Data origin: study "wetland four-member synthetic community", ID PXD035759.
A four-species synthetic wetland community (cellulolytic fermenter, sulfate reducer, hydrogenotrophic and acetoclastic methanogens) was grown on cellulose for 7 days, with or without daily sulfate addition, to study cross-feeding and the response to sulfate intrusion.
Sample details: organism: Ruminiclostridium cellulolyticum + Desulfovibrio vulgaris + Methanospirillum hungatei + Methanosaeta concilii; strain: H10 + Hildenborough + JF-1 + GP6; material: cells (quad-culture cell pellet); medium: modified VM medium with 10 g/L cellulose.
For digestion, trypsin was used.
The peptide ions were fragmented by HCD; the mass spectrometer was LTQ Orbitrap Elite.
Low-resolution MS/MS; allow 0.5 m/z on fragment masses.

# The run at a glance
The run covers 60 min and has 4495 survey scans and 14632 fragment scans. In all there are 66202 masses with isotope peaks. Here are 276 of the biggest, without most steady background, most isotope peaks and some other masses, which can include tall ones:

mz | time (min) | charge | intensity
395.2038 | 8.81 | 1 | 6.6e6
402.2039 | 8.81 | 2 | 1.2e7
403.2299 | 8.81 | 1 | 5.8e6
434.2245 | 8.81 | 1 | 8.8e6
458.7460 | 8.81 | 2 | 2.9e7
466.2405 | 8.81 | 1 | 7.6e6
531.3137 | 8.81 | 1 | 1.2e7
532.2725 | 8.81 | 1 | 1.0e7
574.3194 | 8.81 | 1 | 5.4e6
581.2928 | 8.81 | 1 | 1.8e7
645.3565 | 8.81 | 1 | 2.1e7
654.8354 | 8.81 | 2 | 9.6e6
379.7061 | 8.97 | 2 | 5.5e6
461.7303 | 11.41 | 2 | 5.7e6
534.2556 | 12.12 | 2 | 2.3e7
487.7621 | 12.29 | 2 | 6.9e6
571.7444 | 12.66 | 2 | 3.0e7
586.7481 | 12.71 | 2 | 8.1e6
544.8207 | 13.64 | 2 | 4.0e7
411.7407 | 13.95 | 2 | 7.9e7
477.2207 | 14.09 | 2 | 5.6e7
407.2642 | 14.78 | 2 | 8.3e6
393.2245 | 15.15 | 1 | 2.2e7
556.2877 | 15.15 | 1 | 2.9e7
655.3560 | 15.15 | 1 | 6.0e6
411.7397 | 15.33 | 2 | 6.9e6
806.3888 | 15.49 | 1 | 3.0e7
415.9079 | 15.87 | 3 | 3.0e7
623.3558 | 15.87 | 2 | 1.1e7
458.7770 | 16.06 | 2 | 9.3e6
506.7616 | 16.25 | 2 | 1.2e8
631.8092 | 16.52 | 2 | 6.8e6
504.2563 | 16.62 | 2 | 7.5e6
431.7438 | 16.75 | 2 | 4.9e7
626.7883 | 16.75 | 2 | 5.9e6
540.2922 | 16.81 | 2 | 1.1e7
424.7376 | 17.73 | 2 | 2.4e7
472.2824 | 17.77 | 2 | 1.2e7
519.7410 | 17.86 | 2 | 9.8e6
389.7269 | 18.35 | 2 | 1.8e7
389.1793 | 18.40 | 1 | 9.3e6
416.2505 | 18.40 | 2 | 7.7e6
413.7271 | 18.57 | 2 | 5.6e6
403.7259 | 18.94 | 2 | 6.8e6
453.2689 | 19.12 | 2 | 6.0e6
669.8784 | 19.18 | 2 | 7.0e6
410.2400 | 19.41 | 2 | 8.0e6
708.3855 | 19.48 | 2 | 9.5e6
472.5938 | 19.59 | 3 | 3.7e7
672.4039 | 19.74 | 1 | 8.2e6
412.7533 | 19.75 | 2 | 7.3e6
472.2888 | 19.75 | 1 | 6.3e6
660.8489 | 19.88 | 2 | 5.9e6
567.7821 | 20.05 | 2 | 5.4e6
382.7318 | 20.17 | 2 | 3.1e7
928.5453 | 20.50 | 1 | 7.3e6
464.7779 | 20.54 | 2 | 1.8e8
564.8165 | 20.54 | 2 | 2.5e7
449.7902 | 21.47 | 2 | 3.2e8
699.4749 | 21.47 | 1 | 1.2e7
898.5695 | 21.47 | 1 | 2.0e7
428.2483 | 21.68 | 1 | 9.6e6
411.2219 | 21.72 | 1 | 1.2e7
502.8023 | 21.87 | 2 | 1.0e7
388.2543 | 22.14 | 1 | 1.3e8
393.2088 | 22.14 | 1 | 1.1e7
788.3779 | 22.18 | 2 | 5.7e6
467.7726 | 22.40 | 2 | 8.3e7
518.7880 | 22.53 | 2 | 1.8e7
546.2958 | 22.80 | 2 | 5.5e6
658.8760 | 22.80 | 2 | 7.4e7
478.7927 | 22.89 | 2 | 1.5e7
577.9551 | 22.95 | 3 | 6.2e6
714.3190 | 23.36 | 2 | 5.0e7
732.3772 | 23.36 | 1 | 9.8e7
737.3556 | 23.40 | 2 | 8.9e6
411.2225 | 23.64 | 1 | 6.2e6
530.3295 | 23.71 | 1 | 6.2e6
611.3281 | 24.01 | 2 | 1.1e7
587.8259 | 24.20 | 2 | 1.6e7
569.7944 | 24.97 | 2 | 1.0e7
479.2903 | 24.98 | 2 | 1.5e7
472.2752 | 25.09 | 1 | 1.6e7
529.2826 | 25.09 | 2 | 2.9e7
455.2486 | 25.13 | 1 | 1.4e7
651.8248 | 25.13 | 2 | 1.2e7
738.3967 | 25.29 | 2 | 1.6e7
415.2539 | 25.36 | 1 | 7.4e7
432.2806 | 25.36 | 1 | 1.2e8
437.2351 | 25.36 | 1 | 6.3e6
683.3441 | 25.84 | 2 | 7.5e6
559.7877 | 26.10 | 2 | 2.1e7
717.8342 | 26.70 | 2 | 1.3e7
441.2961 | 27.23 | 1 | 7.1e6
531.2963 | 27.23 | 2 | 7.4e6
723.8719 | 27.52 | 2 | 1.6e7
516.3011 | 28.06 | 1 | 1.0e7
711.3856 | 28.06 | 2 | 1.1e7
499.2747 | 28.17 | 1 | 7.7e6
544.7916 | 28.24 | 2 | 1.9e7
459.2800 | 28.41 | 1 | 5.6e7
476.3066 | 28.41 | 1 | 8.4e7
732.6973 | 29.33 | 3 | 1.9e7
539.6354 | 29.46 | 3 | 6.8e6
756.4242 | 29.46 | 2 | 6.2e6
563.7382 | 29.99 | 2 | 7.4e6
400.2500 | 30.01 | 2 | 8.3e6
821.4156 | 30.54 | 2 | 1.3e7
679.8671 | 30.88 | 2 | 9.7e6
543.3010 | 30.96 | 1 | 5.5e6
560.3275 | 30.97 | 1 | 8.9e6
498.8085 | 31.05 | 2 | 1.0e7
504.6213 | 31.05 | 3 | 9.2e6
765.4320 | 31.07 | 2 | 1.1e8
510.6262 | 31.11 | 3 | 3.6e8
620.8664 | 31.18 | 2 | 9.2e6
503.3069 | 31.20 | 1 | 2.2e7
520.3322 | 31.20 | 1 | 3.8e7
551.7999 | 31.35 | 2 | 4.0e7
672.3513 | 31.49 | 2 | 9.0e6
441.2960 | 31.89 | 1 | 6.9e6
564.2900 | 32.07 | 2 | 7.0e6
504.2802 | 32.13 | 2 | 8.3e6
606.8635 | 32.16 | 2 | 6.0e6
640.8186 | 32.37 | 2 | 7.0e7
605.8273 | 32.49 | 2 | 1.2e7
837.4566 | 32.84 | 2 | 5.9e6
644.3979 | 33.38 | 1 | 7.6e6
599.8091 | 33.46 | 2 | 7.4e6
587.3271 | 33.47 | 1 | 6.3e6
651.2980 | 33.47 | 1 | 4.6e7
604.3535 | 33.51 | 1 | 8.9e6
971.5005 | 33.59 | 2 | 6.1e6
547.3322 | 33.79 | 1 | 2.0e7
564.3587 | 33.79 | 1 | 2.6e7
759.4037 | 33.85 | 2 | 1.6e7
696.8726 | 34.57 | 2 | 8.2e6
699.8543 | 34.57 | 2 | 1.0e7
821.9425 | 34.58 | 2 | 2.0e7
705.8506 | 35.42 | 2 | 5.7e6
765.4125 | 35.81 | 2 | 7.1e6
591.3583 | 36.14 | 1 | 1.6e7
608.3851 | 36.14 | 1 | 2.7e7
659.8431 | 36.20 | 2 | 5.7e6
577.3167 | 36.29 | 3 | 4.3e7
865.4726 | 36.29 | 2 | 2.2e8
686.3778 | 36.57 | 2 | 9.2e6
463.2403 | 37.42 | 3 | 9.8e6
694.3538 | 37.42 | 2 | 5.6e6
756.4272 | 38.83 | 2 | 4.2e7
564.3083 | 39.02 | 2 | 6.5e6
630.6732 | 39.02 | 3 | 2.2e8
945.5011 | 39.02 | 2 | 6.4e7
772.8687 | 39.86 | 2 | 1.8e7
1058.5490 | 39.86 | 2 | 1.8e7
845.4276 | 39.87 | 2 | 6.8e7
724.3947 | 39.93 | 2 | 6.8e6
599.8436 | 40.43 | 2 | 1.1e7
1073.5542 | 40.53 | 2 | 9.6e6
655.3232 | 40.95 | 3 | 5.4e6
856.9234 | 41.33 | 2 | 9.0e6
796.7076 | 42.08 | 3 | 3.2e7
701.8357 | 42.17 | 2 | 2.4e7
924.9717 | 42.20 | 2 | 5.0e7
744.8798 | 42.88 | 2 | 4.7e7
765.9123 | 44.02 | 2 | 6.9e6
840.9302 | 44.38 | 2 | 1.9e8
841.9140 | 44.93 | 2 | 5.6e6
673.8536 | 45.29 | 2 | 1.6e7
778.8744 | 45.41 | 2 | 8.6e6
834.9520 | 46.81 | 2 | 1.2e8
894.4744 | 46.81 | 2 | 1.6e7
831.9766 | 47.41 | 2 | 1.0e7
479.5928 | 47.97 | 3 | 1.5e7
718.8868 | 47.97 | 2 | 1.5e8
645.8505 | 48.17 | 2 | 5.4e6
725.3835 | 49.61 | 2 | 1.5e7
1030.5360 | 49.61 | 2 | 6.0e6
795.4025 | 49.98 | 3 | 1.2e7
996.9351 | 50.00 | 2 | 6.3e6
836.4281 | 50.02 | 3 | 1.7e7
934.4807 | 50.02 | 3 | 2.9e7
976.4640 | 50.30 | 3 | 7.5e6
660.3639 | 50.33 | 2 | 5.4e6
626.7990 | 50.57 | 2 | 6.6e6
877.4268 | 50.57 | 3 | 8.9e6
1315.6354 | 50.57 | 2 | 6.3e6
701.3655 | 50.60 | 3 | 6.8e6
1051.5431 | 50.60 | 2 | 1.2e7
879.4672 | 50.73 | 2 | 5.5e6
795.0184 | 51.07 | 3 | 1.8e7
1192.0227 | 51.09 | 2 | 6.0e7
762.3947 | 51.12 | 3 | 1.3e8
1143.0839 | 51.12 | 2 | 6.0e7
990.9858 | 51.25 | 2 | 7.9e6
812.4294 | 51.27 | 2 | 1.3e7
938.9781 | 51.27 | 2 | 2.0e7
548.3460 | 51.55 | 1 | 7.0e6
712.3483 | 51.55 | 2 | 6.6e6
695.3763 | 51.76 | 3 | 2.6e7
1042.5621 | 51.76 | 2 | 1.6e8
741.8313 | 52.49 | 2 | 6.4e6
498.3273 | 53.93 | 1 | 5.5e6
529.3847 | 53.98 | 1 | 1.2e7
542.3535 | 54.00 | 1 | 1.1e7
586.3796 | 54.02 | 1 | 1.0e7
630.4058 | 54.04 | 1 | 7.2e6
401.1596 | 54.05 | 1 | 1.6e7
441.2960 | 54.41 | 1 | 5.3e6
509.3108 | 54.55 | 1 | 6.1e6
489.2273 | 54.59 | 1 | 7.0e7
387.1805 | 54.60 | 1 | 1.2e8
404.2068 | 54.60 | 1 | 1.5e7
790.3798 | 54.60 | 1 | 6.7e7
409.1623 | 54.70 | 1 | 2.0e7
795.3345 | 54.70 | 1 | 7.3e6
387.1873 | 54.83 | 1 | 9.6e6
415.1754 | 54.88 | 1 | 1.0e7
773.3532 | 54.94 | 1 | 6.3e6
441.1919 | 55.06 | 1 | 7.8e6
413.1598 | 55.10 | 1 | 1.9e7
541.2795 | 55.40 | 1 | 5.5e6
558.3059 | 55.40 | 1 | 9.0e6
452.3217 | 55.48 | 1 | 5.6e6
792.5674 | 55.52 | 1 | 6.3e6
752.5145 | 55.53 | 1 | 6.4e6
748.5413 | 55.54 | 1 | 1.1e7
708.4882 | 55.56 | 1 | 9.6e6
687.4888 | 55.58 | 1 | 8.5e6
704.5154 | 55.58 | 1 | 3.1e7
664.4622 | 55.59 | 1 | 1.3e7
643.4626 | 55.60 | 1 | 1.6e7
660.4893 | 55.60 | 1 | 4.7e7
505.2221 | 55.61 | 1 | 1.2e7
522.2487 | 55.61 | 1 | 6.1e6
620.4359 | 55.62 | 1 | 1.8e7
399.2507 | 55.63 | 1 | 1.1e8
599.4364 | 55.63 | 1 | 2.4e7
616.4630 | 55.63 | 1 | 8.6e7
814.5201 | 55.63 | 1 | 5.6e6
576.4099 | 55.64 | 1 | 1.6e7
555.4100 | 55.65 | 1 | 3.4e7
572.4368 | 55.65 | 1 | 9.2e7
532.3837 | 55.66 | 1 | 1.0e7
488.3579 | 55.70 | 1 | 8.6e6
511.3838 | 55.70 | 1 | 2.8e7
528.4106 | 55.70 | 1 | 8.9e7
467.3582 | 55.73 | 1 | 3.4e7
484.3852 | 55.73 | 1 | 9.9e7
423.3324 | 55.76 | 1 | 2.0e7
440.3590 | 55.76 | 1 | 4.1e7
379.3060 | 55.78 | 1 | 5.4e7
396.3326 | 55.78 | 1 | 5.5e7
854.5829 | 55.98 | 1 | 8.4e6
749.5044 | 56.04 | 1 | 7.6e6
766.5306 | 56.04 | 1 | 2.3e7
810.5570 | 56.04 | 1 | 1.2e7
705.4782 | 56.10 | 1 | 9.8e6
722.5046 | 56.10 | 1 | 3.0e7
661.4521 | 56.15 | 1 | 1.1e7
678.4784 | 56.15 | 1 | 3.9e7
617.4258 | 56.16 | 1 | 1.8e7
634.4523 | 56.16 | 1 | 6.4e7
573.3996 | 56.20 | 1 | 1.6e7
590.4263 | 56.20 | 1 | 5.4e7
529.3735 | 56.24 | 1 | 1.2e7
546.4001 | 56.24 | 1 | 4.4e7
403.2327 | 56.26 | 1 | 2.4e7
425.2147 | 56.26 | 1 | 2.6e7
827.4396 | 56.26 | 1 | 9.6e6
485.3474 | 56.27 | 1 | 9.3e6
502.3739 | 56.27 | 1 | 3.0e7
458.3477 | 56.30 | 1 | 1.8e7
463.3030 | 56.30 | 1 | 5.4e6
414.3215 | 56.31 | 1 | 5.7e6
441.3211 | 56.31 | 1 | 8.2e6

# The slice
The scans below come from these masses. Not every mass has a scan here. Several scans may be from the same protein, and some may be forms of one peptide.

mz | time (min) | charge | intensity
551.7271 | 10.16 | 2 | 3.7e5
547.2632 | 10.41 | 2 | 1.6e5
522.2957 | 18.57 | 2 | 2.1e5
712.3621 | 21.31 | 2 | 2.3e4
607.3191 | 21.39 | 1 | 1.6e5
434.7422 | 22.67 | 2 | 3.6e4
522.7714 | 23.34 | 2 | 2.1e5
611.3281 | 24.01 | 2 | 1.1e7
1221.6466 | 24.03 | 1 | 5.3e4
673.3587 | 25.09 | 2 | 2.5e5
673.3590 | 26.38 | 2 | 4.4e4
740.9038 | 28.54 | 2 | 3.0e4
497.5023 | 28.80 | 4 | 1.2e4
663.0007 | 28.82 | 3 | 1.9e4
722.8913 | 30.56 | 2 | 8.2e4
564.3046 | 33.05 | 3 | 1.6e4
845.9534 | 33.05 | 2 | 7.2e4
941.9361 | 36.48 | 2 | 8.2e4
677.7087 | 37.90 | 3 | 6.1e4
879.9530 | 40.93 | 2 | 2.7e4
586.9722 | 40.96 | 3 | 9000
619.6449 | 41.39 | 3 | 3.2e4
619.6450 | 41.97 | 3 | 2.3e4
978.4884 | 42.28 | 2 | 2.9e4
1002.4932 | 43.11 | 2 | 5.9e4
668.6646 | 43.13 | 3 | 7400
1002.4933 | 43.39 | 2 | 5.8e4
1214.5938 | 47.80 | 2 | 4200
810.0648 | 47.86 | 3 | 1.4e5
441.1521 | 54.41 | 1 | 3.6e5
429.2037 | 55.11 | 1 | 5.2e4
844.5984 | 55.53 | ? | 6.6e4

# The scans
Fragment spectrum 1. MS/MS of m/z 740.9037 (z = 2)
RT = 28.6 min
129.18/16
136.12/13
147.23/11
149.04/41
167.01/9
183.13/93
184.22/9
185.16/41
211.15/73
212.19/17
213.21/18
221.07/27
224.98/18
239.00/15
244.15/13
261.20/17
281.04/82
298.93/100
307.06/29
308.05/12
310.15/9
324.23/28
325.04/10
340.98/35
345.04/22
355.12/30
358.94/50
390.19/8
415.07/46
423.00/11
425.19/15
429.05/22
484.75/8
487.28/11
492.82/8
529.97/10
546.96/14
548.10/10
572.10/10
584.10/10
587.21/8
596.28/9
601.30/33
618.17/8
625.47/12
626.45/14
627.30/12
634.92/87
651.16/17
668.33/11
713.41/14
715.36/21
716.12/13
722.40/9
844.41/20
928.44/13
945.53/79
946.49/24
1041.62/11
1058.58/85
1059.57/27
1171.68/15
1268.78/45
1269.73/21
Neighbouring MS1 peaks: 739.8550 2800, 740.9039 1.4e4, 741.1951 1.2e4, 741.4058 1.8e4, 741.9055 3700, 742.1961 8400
Peptide: VIPIITENPNENK, high
Ions assigned:
147.23: y1
261.20: y2
390.19: y3
601.30: y5
715.36: y6
844.41: y7
423.00: y7++
945.53: y8
1058.58: y9
529.97: y9++
1171.68: y10
1268.78: y11
634.92: y11++
213.21: b2
310.15: b3
129.18: y1-H2O
244.15: y2-NH3
487.28: y4-NH3
928.44: y8-NH3
185.16: a2
946.49: y8 iso1
1059.57: y9 iso1
1269.73: y11 iso1

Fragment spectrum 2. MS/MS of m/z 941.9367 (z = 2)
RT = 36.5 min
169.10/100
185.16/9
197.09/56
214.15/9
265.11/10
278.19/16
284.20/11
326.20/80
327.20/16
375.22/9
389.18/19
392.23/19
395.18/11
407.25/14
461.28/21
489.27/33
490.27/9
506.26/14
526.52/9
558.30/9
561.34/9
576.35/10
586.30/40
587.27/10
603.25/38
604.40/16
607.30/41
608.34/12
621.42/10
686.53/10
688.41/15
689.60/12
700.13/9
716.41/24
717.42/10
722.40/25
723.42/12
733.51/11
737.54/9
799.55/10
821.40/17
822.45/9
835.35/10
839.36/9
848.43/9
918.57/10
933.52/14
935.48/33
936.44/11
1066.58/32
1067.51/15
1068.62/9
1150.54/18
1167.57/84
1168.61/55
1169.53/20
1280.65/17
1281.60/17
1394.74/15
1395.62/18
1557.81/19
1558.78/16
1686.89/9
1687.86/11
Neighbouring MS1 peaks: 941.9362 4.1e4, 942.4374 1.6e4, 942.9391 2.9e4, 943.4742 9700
Peptide: PVEYNITMNVDTNNMK, high
Ions assigned:
278.19: y2
392.23: y3
506.26: y4
607.30: y5
722.40: y6
821.40: y7
935.48: y8
1066.58: y9
1167.57: y10
1280.65: y11
1394.74: y12
1557.81: y13
1686.89: y14
197.09: b2
326.20: b3
489.27: b4
603.25: b5
716.41: b6
375.22: y3-NH3
1150.54: y10-NH3
586.30: b5-NH3
799.55: b7-H2O
169.10: a2
461.28: a4
688.41: a6
490.27: b4 iso1
587.27: b5-NH3 iso1
604.40: b5 iso1
608.34: y5 iso1
717.42: b6 iso1
723.42: y6 iso1
822.45: y7 iso1
936.44: y8 iso1
1067.51: y9 iso1
1168.61: y10 iso1
1281.60: y11 iso1
1558.78: y13 iso1

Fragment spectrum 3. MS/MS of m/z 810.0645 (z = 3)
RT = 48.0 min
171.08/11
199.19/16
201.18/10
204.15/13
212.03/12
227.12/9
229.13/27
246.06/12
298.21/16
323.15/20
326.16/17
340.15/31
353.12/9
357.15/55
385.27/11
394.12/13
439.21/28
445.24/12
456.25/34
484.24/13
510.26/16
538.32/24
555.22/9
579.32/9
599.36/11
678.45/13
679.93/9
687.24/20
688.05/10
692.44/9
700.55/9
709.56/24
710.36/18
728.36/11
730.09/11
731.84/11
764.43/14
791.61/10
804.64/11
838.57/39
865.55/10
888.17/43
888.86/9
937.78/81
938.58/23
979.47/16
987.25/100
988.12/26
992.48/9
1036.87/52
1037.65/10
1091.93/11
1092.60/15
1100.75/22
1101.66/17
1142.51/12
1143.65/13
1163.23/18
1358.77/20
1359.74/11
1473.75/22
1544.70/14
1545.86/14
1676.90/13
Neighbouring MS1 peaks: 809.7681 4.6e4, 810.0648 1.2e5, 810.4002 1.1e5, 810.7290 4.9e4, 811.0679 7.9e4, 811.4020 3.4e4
Peptide: NNQVVVVMADSEYNTFGDLKGK, high
Ions assigned:
204.15: y2
445.24: y4
764.43: y7
865.55: y8
979.47: y9
1142.51: y10
1358.77: y12
679.93: y12++
1473.75: y13
1544.70: y14
838.57: y15++
888.17: y16++
937.78: y17++
987.25: y18++
1036.87: y19++
1100.75: y20++
229.13: b2
357.15: b3
456.25: b4
555.22: b5
579.32: b11++
992.48: b18++
599.36: y6-H2O
212.03: b2-NH3
340.15: b3-NH3
439.21: b4-NH3
538.32: b5-NH3
201.18: a2
1359.74: y12 iso1
1545.86: y14 iso1

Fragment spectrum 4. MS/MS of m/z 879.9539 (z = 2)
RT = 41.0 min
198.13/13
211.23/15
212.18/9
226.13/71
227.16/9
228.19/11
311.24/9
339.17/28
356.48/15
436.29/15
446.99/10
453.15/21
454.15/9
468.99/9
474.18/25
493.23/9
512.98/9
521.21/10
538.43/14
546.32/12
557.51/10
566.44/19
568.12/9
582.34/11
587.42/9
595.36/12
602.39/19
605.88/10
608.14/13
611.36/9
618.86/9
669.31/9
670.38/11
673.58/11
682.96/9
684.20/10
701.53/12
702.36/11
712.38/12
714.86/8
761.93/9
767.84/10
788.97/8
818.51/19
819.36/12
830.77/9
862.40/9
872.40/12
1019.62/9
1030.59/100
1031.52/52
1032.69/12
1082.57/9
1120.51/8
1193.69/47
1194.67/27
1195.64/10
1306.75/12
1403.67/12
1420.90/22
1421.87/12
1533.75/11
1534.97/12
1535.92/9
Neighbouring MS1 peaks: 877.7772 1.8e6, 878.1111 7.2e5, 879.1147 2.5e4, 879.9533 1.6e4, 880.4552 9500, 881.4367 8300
Peptide: PQLNLYPDTDSVQLR, high
Ions assigned:
602.39: y5
818.51: y7
1030.59: y9
1193.69: y10
1306.75: y11
1420.90: y12
1533.75: y13
226.13: b2
339.17: b3
453.15: b4
566.44: b5
1403.67: y12-NH3
436.29: b4-NH3
712.38: b6-NH3
198.13: a2
311.24: a3
538.43: a5
701.53: a6
454.15: b4 iso1
819.36: y7 iso1
1031.52: y9 iso1
1194.67: y10 iso1
1421.87: y12 iso1

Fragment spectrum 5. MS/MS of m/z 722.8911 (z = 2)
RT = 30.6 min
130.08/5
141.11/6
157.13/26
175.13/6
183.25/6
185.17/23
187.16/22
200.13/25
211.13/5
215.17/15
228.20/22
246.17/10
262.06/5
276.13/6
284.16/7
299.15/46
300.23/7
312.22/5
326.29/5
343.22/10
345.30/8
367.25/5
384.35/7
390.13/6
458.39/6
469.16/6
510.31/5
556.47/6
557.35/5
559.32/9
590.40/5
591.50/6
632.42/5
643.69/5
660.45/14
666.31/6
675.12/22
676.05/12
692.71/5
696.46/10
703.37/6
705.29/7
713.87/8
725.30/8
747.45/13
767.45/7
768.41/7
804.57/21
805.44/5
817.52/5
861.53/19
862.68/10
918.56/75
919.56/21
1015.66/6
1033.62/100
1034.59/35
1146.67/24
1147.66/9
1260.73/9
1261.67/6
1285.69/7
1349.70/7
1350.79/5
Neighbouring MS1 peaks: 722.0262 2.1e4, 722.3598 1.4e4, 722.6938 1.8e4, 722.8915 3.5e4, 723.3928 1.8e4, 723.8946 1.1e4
Peptide: ALNLDGGGSTTLVAR, high
Ions assigned:
175.13: y1
246.17: y2
345.30: y3
458.39: y4
559.32: y5
660.45: y6
747.45: y7
804.57: y8
861.53: y9
918.56: y10
1033.62: y11
1146.67: y12
1260.73: y13
185.17: b2
299.15: b3
228.20: y2-H2O
1015.66: y11-H2O
510.31: b5-NH3
767.45: b9-H2O
384.35: a4
556.47: a6
157.13: a2 or y1-H2O
713.87: prec-H2O++
805.44: y8 iso1
862.68: y9 iso1
919.56: y10 iso1
1034.59: y11 iso1
1147.66: y12 iso1
1261.67: y13 iso1

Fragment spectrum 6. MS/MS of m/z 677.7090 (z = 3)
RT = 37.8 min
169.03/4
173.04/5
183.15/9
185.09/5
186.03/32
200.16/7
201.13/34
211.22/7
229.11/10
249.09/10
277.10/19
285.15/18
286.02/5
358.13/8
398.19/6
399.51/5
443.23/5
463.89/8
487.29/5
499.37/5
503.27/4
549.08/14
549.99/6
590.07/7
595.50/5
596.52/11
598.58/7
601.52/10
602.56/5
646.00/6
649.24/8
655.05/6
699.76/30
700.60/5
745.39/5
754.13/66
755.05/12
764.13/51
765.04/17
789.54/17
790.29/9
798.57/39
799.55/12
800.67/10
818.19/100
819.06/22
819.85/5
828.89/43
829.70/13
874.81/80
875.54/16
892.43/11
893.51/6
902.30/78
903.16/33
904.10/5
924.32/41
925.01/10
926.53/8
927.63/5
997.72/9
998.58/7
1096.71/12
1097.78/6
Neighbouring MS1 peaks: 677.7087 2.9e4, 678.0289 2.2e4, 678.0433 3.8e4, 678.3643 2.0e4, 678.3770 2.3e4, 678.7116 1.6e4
Peptide: EVFEETTVVAKPTGLVGVR, high
Ions assigned:
798.57: y8
926.53: y9
463.89: y9++
997.72: y10
499.37: y10++
1096.71: y11
549.08: y11++
598.58: y12++
649.24: y13++
699.76: y14++
764.13: y15++
828.89: y16++
902.30: y17++
229.11: b2
211.22: b2-H2O
358.13: b3-H2O
487.29: b4-H2O
201.13: a2
799.55: y8 iso1
927.63: y9 iso1
998.58: y10 iso1
1097.78: y11 iso1

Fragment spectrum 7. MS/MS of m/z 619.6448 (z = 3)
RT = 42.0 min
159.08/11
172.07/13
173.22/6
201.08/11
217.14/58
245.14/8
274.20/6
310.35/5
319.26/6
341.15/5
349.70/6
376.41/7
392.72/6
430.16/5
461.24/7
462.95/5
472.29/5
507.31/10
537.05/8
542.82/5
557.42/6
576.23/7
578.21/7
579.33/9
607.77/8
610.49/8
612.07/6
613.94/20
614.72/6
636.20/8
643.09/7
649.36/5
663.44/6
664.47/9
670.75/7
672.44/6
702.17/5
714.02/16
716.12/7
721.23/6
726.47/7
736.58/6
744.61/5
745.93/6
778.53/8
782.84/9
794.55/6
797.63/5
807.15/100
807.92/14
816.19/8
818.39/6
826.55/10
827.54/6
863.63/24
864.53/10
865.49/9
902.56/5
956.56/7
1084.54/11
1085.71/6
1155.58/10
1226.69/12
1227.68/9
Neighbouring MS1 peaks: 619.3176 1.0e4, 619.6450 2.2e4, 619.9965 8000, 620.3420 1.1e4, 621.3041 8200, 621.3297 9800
Peptide: MLGESLAAEEYGVGFRK, high
Ions assigned:
507.31: y4
663.44: y6
826.55: y7
1084.54: y9
542.82: y9++
1155.58: y10
578.21: y10++
1226.69: y11
714.02: y13++
778.53: y14++
807.15: y15++
863.63: y16++
245.14: b2
902.56: b9
217.14: a2
274.20: a3
827.54: y7 iso1
1085.71: y9 iso1
1227.68: y11 iso1

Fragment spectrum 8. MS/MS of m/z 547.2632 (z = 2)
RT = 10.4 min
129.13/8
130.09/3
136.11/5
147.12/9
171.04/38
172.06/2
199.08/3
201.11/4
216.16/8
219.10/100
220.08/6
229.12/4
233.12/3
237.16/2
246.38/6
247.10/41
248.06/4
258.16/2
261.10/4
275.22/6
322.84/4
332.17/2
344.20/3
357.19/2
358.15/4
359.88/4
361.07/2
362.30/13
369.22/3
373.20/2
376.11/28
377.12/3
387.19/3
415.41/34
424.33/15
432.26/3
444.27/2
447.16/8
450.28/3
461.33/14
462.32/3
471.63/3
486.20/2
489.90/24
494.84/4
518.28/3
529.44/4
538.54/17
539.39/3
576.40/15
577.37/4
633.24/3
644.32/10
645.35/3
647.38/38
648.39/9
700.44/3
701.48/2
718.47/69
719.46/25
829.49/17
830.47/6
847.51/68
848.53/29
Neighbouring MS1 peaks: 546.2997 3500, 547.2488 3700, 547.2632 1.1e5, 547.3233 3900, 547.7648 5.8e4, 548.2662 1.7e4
Peptide: M(+15.99)DLSENIQK, very low
Ions assigned:
147.12: y1
275.22: y2
718.47: y6
376.11: b3
129.13: y1-H2O
258.16: y2-NH3
700.44: y6-H2O
358.15: b3-H2O
538.54: prec-H2O++
377.12: b3 iso1
719.46: y6 iso1

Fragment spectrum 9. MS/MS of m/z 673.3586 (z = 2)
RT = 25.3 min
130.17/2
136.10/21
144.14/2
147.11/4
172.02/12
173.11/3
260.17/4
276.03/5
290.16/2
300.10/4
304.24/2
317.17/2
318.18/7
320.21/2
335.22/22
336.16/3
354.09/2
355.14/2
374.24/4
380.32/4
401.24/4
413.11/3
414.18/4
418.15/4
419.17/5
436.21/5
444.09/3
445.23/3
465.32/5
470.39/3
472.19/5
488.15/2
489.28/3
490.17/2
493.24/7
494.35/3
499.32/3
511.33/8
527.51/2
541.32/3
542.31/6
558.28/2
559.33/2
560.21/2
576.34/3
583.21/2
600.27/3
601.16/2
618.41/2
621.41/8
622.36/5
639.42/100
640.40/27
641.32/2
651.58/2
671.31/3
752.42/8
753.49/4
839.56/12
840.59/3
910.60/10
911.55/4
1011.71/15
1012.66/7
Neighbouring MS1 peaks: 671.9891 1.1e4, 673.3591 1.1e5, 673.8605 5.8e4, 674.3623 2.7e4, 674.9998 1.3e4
Peptide: NGYTASIPPANIK, high
Ions assigned:
147.11: y1
260.17: y2
374.24: y3
445.23: y4
542.31: y5
639.42: y6
752.42: y7
839.56: y8
910.60: y9
1011.71: y10
172.02: b2
335.22: b3
436.21: b4
130.17: y1-NH3
317.17: b3-H2O
318.18: b3-NH3
418.15: b4-H2O
419.17: b4-NH3
489.28: b5-H2O
576.34: b6-H2O
144.14: a2
136.10: imm(Y)
640.40: y6 iso1
753.49: y7 iso1
840.59: y8 iso1
911.55: y9 iso1
1012.66: y10 iso1

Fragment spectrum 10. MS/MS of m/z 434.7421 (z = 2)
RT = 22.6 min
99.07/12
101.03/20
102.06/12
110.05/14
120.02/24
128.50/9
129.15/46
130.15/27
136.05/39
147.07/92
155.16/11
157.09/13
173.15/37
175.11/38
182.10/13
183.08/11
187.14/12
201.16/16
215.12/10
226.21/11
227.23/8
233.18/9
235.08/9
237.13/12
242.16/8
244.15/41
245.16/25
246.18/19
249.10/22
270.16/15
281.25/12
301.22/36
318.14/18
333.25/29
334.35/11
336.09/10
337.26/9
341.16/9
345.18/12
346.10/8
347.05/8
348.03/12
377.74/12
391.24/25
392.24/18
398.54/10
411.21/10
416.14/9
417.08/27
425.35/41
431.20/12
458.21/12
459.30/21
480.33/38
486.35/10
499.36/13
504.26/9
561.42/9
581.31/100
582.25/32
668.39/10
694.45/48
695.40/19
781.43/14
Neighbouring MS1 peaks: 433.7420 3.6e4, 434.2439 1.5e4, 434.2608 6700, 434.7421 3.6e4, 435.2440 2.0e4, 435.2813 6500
Peptide: SSITFSVK, high
Ions assigned:
246.18: y2
333.25: y3
480.33: y4
581.31: y5
694.45: y6
781.43: y7
391.24: y7++
175.11: b2
129.15: y1-H2O
157.09: b2-H2O
270.16: b3-H2O
147.07: a2 or y1
120.02: imm(F)
582.25: y5 iso1
695.40: y6 iso1

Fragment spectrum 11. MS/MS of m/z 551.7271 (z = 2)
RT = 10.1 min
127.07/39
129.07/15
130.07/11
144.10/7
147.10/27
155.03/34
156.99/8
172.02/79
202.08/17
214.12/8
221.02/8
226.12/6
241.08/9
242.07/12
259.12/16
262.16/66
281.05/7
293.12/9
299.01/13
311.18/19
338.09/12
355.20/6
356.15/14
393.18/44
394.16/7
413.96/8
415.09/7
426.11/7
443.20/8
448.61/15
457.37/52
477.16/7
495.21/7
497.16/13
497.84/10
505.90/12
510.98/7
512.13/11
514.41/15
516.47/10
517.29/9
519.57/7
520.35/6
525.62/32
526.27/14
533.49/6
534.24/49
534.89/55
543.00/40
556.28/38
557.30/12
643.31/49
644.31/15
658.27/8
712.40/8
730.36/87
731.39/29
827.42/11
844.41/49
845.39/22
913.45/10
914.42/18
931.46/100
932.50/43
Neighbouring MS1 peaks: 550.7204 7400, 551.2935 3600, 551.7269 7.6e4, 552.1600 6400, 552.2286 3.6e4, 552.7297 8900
Peptide: GNSNSSYMDK, high
Ions assigned:
147.10: y1
262.16: y2
393.18: y3
556.28: y4
643.31: y5
730.36: y6
844.41: y7
931.46: y8
172.02: b2
259.12: b3
129.07: y1-H2O
712.40: y6-H2O
913.45: y8-H2O
914.42: y8-NH3
514.41: y9-H2O++
155.03: b2-NH3
241.08: b3-H2O
242.07: b3-NH3
355.20: b4-H2O
356.15: b4-NH3
443.20: b5-NH3
144.10: a2
543.00: prec-H2O++
394.16: y3 iso1
557.30: y4 iso1
644.31: y5 iso1
731.39: y6 iso1
845.39: y7 iso1
932.50: y8 iso1

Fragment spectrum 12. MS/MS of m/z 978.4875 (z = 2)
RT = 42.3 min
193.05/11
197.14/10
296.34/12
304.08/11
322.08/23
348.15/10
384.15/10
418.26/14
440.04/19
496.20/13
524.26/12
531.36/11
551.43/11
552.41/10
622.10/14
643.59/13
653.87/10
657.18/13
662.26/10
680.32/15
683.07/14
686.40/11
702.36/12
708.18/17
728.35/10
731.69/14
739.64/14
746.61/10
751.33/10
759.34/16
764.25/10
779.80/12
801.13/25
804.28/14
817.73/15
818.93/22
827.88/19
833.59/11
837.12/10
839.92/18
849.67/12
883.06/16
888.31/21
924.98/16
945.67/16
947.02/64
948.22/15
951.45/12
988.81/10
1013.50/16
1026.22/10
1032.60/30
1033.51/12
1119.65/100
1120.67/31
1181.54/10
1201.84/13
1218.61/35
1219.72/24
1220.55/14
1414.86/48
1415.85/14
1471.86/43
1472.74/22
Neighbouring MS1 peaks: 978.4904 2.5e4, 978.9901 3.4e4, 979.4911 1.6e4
Peptide: GYTYGPVVSSGEIDLAATR, high
Ions assigned:
418.26: y4
531.36: y5
759.34: y7
888.31: y8
945.67: y9
1032.60: y10
1119.65: y11
1218.61: y12
1414.86: y14
708.18: y14++
1471.86: y15
322.08: b3
304.08: b3-H2O
524.26: b5-H2O
193.05: a2
1033.51: y10 iso1
1120.67: y11 iso1
1219.72: y12 iso1
1415.85: y14 iso1
1472.74: y15 iso1

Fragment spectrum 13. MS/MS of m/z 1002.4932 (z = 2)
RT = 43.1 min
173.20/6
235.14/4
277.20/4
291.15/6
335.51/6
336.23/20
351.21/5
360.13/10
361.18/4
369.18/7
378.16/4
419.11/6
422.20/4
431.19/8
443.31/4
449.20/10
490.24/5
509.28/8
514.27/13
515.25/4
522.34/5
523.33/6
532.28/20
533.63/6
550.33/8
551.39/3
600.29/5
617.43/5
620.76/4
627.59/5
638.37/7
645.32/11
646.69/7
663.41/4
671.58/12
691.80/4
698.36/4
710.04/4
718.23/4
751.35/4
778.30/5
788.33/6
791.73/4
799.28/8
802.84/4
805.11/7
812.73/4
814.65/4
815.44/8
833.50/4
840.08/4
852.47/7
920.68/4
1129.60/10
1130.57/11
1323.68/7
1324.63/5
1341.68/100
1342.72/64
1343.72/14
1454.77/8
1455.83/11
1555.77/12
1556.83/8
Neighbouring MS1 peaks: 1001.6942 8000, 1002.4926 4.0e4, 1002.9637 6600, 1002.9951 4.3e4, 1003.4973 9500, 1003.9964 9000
Peptide: TAYLTLPN(+0.98)GGYTLESSTSK, fairly high
Ions assigned:
422.20: y4
509.28: y5
638.37: y6
751.35: y7
852.47: y8
1129.60: y11
1341.68: y13
671.58: y13++
1454.77: y14
1555.77: y15
173.20: b2
336.23: b3
449.20: b4
550.33: b5
663.41: b6
1323.68: y13-H2O
431.19: b4-H2O
532.28: b5-H2O
645.32: b6-H2O
522.34: a5
551.39: b5 iso1
1342.72: y13 iso1
1556.83: y15 iso1

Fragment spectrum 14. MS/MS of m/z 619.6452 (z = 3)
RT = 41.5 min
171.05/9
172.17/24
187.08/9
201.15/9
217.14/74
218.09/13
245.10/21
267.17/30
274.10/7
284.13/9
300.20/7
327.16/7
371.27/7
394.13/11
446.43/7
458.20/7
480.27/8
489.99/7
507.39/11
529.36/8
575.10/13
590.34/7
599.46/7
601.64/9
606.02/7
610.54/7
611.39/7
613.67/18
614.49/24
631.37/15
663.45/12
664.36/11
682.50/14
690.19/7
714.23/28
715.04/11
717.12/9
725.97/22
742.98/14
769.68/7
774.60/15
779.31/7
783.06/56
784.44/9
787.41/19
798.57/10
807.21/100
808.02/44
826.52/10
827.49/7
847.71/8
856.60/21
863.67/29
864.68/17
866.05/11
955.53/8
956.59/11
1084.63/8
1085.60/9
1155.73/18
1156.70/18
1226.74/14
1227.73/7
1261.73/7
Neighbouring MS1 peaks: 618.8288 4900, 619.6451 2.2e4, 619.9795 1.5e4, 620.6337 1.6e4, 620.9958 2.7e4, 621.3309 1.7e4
The same precursor as scan 7 and at about the same time. Shared peaks include scan 7's y6, y7, y9, y10, y11, y13++, y15++ and y16++.
Peptide: MLGESLAAEEYGVGFRK, high
Ions assigned:
507.39: y4
663.45: y6
826.52: y7
955.53: y8
1084.63: y9
1155.73: y10
1226.74: y11
714.23: y13++
807.21: y15++
863.67: y16++
245.10: b2
631.37: b6
284.13: b3-H2O
217.14: a2
274.10: a3
827.49: y7 iso1
1227.73: y11 iso1

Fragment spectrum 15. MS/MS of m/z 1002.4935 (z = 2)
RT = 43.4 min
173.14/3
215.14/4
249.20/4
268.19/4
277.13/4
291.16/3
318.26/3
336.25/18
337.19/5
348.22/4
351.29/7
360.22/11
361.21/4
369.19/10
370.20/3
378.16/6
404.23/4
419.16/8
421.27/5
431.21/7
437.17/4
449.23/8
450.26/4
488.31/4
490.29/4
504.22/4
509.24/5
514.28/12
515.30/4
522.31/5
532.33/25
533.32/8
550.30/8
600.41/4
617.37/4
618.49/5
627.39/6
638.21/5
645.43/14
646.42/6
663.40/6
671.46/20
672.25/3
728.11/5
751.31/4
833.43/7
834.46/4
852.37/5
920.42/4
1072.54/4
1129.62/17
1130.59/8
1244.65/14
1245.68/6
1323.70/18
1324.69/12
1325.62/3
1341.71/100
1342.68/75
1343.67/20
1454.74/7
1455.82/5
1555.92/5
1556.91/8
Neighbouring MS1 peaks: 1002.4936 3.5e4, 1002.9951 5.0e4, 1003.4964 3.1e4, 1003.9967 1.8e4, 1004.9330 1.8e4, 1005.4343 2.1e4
The same precursor as scan 13 and at about the same time. Recurring here: scan 13's y5, y7, y8, y11, y13, y13++, y14 and y15.
Peptide: TAYLTLPN(+0.98)GGYTLESSTSK, fairly high
Ions assigned:
509.24: y5
751.31: y7
852.37: y8
1072.54: y10
1129.62: y11
1244.65: y12
1341.71: y13
671.46: y13++
1454.74: y14
728.11: y14++
1555.92: y15
173.14: b2
336.25: b3
449.23: b4
550.30: b5
663.40: b6
404.23: y4-H2O
1323.70: y13-H2O
431.21: b4-H2O
532.33: b5-H2O
645.43: b6-H2O
421.27: a4
522.31: a5
533.32: b5-H2O iso1
1130.59: y11 iso1
1245.68: y12 iso1
1342.68: y13 iso1
1455.82: y14 iso1

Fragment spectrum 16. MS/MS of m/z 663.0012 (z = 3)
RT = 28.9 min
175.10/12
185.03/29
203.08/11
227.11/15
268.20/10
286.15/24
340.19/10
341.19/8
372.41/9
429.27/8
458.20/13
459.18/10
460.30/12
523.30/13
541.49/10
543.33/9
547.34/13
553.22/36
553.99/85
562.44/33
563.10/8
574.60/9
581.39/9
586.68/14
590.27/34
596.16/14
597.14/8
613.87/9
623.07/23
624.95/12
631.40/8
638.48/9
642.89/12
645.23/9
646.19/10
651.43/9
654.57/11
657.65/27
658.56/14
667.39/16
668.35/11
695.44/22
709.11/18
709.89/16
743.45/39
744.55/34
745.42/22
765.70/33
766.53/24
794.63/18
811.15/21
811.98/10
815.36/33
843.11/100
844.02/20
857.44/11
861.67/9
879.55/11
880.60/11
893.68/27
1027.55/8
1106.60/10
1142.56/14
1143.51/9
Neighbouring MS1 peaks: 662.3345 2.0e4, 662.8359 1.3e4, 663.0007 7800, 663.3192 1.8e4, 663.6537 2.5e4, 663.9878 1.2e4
Peptide: DDKVLTSFSHNPVSPSTR, high
Ions assigned:
175.10: y1
460.30: y4
547.34: y5
646.19: y6
743.45: y7
372.41: y7++
857.44: y8
429.27: y8++
541.49: y10++
709.11: y13++
765.70: y14++
815.36: y15++
624.95: y17+++
458.20: b4
286.15: b5++
623.07: b11++
553.22: b5-H2O
203.08: a2

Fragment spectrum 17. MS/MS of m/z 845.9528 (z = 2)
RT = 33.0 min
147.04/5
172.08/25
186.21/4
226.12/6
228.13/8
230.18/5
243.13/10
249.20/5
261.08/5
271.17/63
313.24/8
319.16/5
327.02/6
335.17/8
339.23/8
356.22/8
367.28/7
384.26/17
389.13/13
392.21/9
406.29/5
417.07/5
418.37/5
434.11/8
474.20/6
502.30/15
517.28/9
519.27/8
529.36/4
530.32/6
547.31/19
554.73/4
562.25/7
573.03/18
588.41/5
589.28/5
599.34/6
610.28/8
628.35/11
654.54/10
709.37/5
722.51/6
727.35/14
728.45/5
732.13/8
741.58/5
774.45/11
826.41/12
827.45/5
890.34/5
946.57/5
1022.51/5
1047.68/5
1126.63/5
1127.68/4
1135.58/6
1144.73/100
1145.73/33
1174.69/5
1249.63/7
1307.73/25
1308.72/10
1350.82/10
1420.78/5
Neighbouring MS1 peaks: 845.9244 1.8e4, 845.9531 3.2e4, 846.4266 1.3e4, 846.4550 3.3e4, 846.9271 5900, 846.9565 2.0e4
Peptide: GNVLYPTTAGEAVVTAK, high
Ions assigned:
147.04: y1
319.16: y3
418.37: y4
517.28: y5
588.41: y6
774.45: y8
1047.68: y11
1144.73: y12
573.03: y12++
1307.73: y13
654.54: y13++
1420.78: y14
172.08: b2
271.17: b3
384.26: b4
547.31: b5
1174.69: b12
1126.63: y12-H2O
367.28: b4-NH3
529.36: b5-H2O
530.32: b5-NH3
727.35: b7-H2O
243.13: a3
356.22: a4
519.27: a5
1145.73: y12 iso1
1308.72: y13 iso1

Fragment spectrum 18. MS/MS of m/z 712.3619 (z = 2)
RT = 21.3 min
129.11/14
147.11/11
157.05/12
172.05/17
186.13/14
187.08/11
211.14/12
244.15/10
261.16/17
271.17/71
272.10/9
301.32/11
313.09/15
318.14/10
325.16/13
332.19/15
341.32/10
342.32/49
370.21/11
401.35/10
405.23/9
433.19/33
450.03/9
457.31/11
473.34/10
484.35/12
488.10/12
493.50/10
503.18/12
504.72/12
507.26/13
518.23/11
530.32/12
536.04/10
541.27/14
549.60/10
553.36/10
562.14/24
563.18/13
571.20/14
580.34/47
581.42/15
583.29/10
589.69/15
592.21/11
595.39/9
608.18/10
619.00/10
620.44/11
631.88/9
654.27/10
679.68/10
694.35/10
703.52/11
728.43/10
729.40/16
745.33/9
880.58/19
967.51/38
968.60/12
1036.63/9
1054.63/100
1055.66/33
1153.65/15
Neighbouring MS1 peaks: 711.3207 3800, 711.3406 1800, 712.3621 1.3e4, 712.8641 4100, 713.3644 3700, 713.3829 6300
Peptide: VGNVSSSNVFTANK, high
Ions assigned:
147.11: y1
261.16: y2
332.19: y3
433.19: y4
580.34: y5
880.58: y8
967.51: y9
484.35: y9++
1054.63: y10
1153.65: y11
157.05: b2
271.17: b3
370.21: b4
457.31: b5
745.33: b8
244.15: y2-NH3
728.43: b8-NH3
342.32: a4
129.11: a2 or y1-H2O
703.52: prec-H2O++
581.42: y5 iso1
968.60: y9 iso1
1055.66: y10 iso1

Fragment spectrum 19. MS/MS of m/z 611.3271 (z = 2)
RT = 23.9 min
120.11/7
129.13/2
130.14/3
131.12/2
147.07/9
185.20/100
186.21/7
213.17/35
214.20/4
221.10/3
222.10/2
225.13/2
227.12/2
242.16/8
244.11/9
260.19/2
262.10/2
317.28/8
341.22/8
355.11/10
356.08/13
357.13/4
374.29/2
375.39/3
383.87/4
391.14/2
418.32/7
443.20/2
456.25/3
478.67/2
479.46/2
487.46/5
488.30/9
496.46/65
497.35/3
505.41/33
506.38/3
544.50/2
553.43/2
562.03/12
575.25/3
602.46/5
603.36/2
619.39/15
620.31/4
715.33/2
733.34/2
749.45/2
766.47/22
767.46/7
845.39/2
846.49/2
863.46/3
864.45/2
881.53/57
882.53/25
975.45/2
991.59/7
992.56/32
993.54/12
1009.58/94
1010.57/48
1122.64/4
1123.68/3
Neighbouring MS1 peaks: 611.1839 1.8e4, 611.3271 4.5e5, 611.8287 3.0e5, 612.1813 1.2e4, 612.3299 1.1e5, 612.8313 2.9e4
Peptide: VIQDFNSTGIK, high
Ions assigned:
147.07: y1
260.19: y2
317.28: y3
418.32: y4
505.41: y5
619.39: y6
766.47: y7
383.87: y7++
881.53: y8
1009.58: y9
1122.64: y10
562.03: y10++
213.17: b2
341.22: b3
456.25: b4
129.13: y1-H2O
130.14: y1-NH3
242.16: y2-H2O
487.46: y5-H2O
488.30: y5-NH3
244.11: y5-H2O++
749.45: y7-NH3
863.46: y8-H2O
991.59: y9-H2O
992.56: y9-NH3
496.46: y9-H2O++
185.20: a2
120.11: imm(F)
506.38: y5 iso1
620.31: y6 iso1
767.46: y7 iso1
882.53: y8 iso1
993.54: y9-NH3 iso1
1010.57: y9 iso1
1123.68: y10 iso1

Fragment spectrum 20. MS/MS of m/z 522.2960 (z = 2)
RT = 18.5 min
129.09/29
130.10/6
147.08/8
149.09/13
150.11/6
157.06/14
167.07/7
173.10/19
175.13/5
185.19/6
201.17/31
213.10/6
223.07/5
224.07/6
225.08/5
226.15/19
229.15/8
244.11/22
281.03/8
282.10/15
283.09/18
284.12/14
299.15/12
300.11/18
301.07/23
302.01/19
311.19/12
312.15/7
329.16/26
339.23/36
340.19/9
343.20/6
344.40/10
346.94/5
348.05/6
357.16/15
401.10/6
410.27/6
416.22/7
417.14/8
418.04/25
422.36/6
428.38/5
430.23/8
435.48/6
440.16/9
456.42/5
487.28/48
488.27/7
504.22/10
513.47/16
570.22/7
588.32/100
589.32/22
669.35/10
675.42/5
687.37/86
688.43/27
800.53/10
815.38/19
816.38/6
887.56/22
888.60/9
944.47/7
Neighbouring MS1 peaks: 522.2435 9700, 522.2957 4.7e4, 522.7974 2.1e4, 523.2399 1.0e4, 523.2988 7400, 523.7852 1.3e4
Peptide: GVSIVTGTPGR, high
Ions assigned:
175.13: y1
329.16: y3
430.23: y4
487.28: y5
588.32: y6
687.37: y7
344.40: y7++
800.53: y8
887.56: y9
157.06: b2
244.11: b3
357.16: b4
456.42: b5
311.19: y3-H2O
570.22: y6-H2O
669.35: y7-H2O
226.15: b3-H2O
339.23: b4-H2O
129.09: a2
513.47: prec-H2O++
488.27: y5 iso1
589.32: y6 iso1
688.43: y7 iso1
888.60: y9 iso1

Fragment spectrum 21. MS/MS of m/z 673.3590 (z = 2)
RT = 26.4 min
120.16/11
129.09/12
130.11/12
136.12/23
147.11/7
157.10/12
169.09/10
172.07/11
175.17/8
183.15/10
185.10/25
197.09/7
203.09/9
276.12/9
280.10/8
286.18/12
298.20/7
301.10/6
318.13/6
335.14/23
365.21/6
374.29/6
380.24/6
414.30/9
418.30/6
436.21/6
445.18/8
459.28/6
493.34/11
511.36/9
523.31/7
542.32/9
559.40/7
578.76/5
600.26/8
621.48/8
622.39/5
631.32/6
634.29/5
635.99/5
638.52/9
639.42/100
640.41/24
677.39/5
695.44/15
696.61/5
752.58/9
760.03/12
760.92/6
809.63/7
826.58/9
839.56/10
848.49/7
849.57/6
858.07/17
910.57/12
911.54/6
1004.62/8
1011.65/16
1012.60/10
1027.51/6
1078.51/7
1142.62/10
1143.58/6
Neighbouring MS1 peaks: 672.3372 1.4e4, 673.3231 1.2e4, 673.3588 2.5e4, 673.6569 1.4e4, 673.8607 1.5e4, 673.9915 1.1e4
The same precursor as scan 9. Recurring here: scan 9's y3, y4, y5, y6, y7, y8, y9 and y10.
Peptide: NGYTASIPPANIK, high
Ions assigned:
147.11: y1
374.29: y3
445.18: y4
542.32: y5
639.42: y6
752.58: y7
839.56: y8
910.57: y9
1011.65: y10
172.07: b2
335.14: b3
436.21: b4
129.09: y1-H2O
130.11: y1-NH3
621.48: y6-H2O
318.13: b3-NH3
418.30: b4-H2O
136.12: imm(Y)
640.41: y6 iso1
911.54: y9 iso1
1012.60: y10 iso1

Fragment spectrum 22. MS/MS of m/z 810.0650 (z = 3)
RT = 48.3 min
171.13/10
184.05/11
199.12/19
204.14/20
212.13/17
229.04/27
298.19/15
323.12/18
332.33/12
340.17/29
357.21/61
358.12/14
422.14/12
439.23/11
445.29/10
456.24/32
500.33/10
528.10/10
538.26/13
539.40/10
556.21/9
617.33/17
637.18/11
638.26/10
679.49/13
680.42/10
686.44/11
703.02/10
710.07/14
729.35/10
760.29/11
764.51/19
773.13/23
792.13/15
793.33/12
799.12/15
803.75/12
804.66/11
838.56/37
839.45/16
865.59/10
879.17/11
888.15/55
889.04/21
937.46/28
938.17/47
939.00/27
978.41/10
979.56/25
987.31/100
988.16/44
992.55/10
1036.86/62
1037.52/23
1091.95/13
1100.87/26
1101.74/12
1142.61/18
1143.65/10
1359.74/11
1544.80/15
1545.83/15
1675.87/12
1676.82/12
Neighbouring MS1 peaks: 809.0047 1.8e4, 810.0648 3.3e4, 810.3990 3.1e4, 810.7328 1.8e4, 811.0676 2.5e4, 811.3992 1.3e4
The same precursor as scan 3 and at about the same time. The peaks in common include that scan's y9, y10, y14, y15++, y16++, y18++, y19++ and y20++.
Peptide: NNQVVVVMADSEYNTFGDLKGK, high
Ions assigned:
204.14: y2
332.33: y3
445.29: y4
617.33: y6
764.51: y7
865.59: y8
979.56: y9
1142.61: y10
1544.80: y14
773.13: y14++
1675.87: y15
838.56: y15++
888.15: y16++
987.31: y18++
1036.86: y19++
1100.87: y20++
229.04: b2
357.21: b3
456.24: b4
992.55: b18++
879.17: y16-H2O++
212.13: b2-NH3
340.17: b3-NH3
439.23: b4-NH3
538.26: b5-NH3
937.46: y17++ or b9-H2O
358.12: b3 iso1
1143.65: y10 iso1
1545.83: y14 iso1
1676.82: y15 iso1

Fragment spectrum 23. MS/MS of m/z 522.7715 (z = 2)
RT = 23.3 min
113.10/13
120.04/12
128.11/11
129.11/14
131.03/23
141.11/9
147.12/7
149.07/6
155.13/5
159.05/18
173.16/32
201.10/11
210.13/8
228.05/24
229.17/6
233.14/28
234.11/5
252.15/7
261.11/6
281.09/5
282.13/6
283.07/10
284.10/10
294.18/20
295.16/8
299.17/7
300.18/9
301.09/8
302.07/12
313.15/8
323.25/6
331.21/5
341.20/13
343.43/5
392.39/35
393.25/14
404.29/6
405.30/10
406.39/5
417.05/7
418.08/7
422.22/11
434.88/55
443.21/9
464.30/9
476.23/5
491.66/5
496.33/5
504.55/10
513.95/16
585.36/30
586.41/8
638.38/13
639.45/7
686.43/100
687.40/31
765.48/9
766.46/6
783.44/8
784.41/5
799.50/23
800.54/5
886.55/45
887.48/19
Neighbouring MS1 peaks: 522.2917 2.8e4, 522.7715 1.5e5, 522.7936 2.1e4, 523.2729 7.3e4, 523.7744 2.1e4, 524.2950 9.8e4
Peptide: GTSITYQFK, high
Ions assigned:
147.12: y1
294.18: y2
422.22: y3
585.36: y4
686.43: y5
799.50: y6
886.55: y7
159.05: b2
129.11: y1-H2O
404.29: y3-H2O
405.30: y3-NH3
434.88: y7-H2O++
141.11: b2-H2O
228.05: b3-H2O
341.20: b4-H2O
131.03: a2
331.21: a4
513.95: prec-H2O++
120.04: imm(F)
586.41: y4 iso1
687.40: y5 iso1
800.54: y6 iso1
887.48: y7 iso1

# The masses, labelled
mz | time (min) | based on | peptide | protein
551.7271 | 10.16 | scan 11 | GNSNSSYMDK | Ig-like, group 2 (B8I1Q9)
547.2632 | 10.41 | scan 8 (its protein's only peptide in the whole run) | M(+15.99)DLSENIQK (only a guess) | Uncharacterized protein (B8I7L5), if the peptide is right (rests on one peptide)
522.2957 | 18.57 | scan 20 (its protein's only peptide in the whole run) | GVSIVTGTPGR | DEAD/DEAH box helicase domain protein (B8I5B1) (rests on one peptide)
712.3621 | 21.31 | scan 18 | VGNVSSSNVFTANK | Ig-like, group 2 (B8I1Q9)
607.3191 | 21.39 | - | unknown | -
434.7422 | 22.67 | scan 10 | SSITFSVK | Ig-like, group 2 (B8I1Q9)
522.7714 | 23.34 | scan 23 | GTSITYQFK | Ig-like, group 2 (B8I1Q9)
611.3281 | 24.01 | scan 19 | VIQDFNSTGIK | Ig-like, group 2 (B8I1Q9)
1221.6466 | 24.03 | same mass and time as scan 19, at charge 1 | VIQDFNSTGIK | Ig-like, group 2 (B8I1Q9)
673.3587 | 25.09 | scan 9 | NGYTASIPPANIK | Ig-like, group 2 (B8I1Q9)
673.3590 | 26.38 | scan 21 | NGYTASIPPANIK | Ig-like, group 2 (B8I1Q9)
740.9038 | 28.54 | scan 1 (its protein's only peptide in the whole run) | VIPIITENPNENK | Uncharacterized protein (B8I6A6) (rests on one peptide)
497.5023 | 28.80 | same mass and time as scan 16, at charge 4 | DDKVLTSFSHNPVSPSTR | Ig-like, group 2 (B8I1Q9)
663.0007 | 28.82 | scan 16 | DDKVLTSFSHNPVSPSTR | Ig-like, group 2 (B8I1Q9)
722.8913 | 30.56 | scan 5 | ALNLDGGGSTTLVAR | Ig-like, group 2 (B8I1Q9)
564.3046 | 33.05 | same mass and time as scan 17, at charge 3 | GNVLYPTTAGEAVVTAK | Ig-like, group 2 (B8I1Q9)
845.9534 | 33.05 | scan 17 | GNVLYPTTAGEAVVTAK | Ig-like, group 2 (B8I1Q9)
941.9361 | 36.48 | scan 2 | PVEYNITMNVDTNNMK | Ig-like, group 2 (B8I1Q9)
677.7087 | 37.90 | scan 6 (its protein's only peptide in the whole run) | EVFEETTVVAKPTGLVGVR | NUDIX hydrolase (B8I537) (rests on one peptide)
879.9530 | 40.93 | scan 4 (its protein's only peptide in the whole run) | PQLNLYPDTDSVQLR | hisC (rests on one peptide)
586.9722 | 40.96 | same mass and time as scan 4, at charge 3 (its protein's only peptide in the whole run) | PQLNLYPDTDSVQLR | hisC (rests on one peptide)
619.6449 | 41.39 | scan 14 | MLGESLAAEEYGVGFRK | Extracellular solute-binding protein family 3 (B8I8M4)
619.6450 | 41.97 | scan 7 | MLGESLAAEEYGVGFRK | Extracellular solute-binding protein family 3 (B8I8M4)
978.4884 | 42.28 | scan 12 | GYTYGPVVSSGEIDLAATR | Ig-like, group 2 (B8I1Q9)
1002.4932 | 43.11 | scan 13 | TAYLTLPN(+0.98)GGYTLESSTSK | Ig-like, group 2 (B8I1Q9)
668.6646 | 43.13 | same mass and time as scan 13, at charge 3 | TAYLTLPN(+0.98)GGYTLESSTSK | Ig-like, group 2 (B8I1Q9)
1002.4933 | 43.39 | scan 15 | TAYLTLPN(+0.98)GGYTLESSTSK | Ig-like, group 2 (B8I1Q9)
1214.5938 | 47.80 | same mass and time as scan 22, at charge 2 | NNQVVVVMADSEYNTFGDLKGK | Extracellular solute-binding protein family 3 (B8I8M4)
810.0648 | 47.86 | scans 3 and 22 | NNQVVVVMADSEYNTFGDLKGK | Extracellular solute-binding protein family 3 (B8I8M4)
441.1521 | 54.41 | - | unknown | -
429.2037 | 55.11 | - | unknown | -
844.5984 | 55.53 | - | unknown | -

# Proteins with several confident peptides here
- Scans 2, 5, 9, 10, 11, 12, 13, 15, 16, 17, 18, 19, 21 and 23: 12 peptides of Ig-like, group 2 (Ccel_3406, B8I1Q9). These scans cover residues 118-136, 255-270, 282-299, 346-360, 448-464, 497-504, 509-521, 528-541, 571-581, 622-640, 900-909 and 941-949 of its 952 residues.
- Scans 3, 7, 14 and 22: 2 peptides of Extracellular solute-binding protein family 3 (Ccel_0885, B8I8M4). These scans cover residues 140-161 and 229-245 of its 284 residues.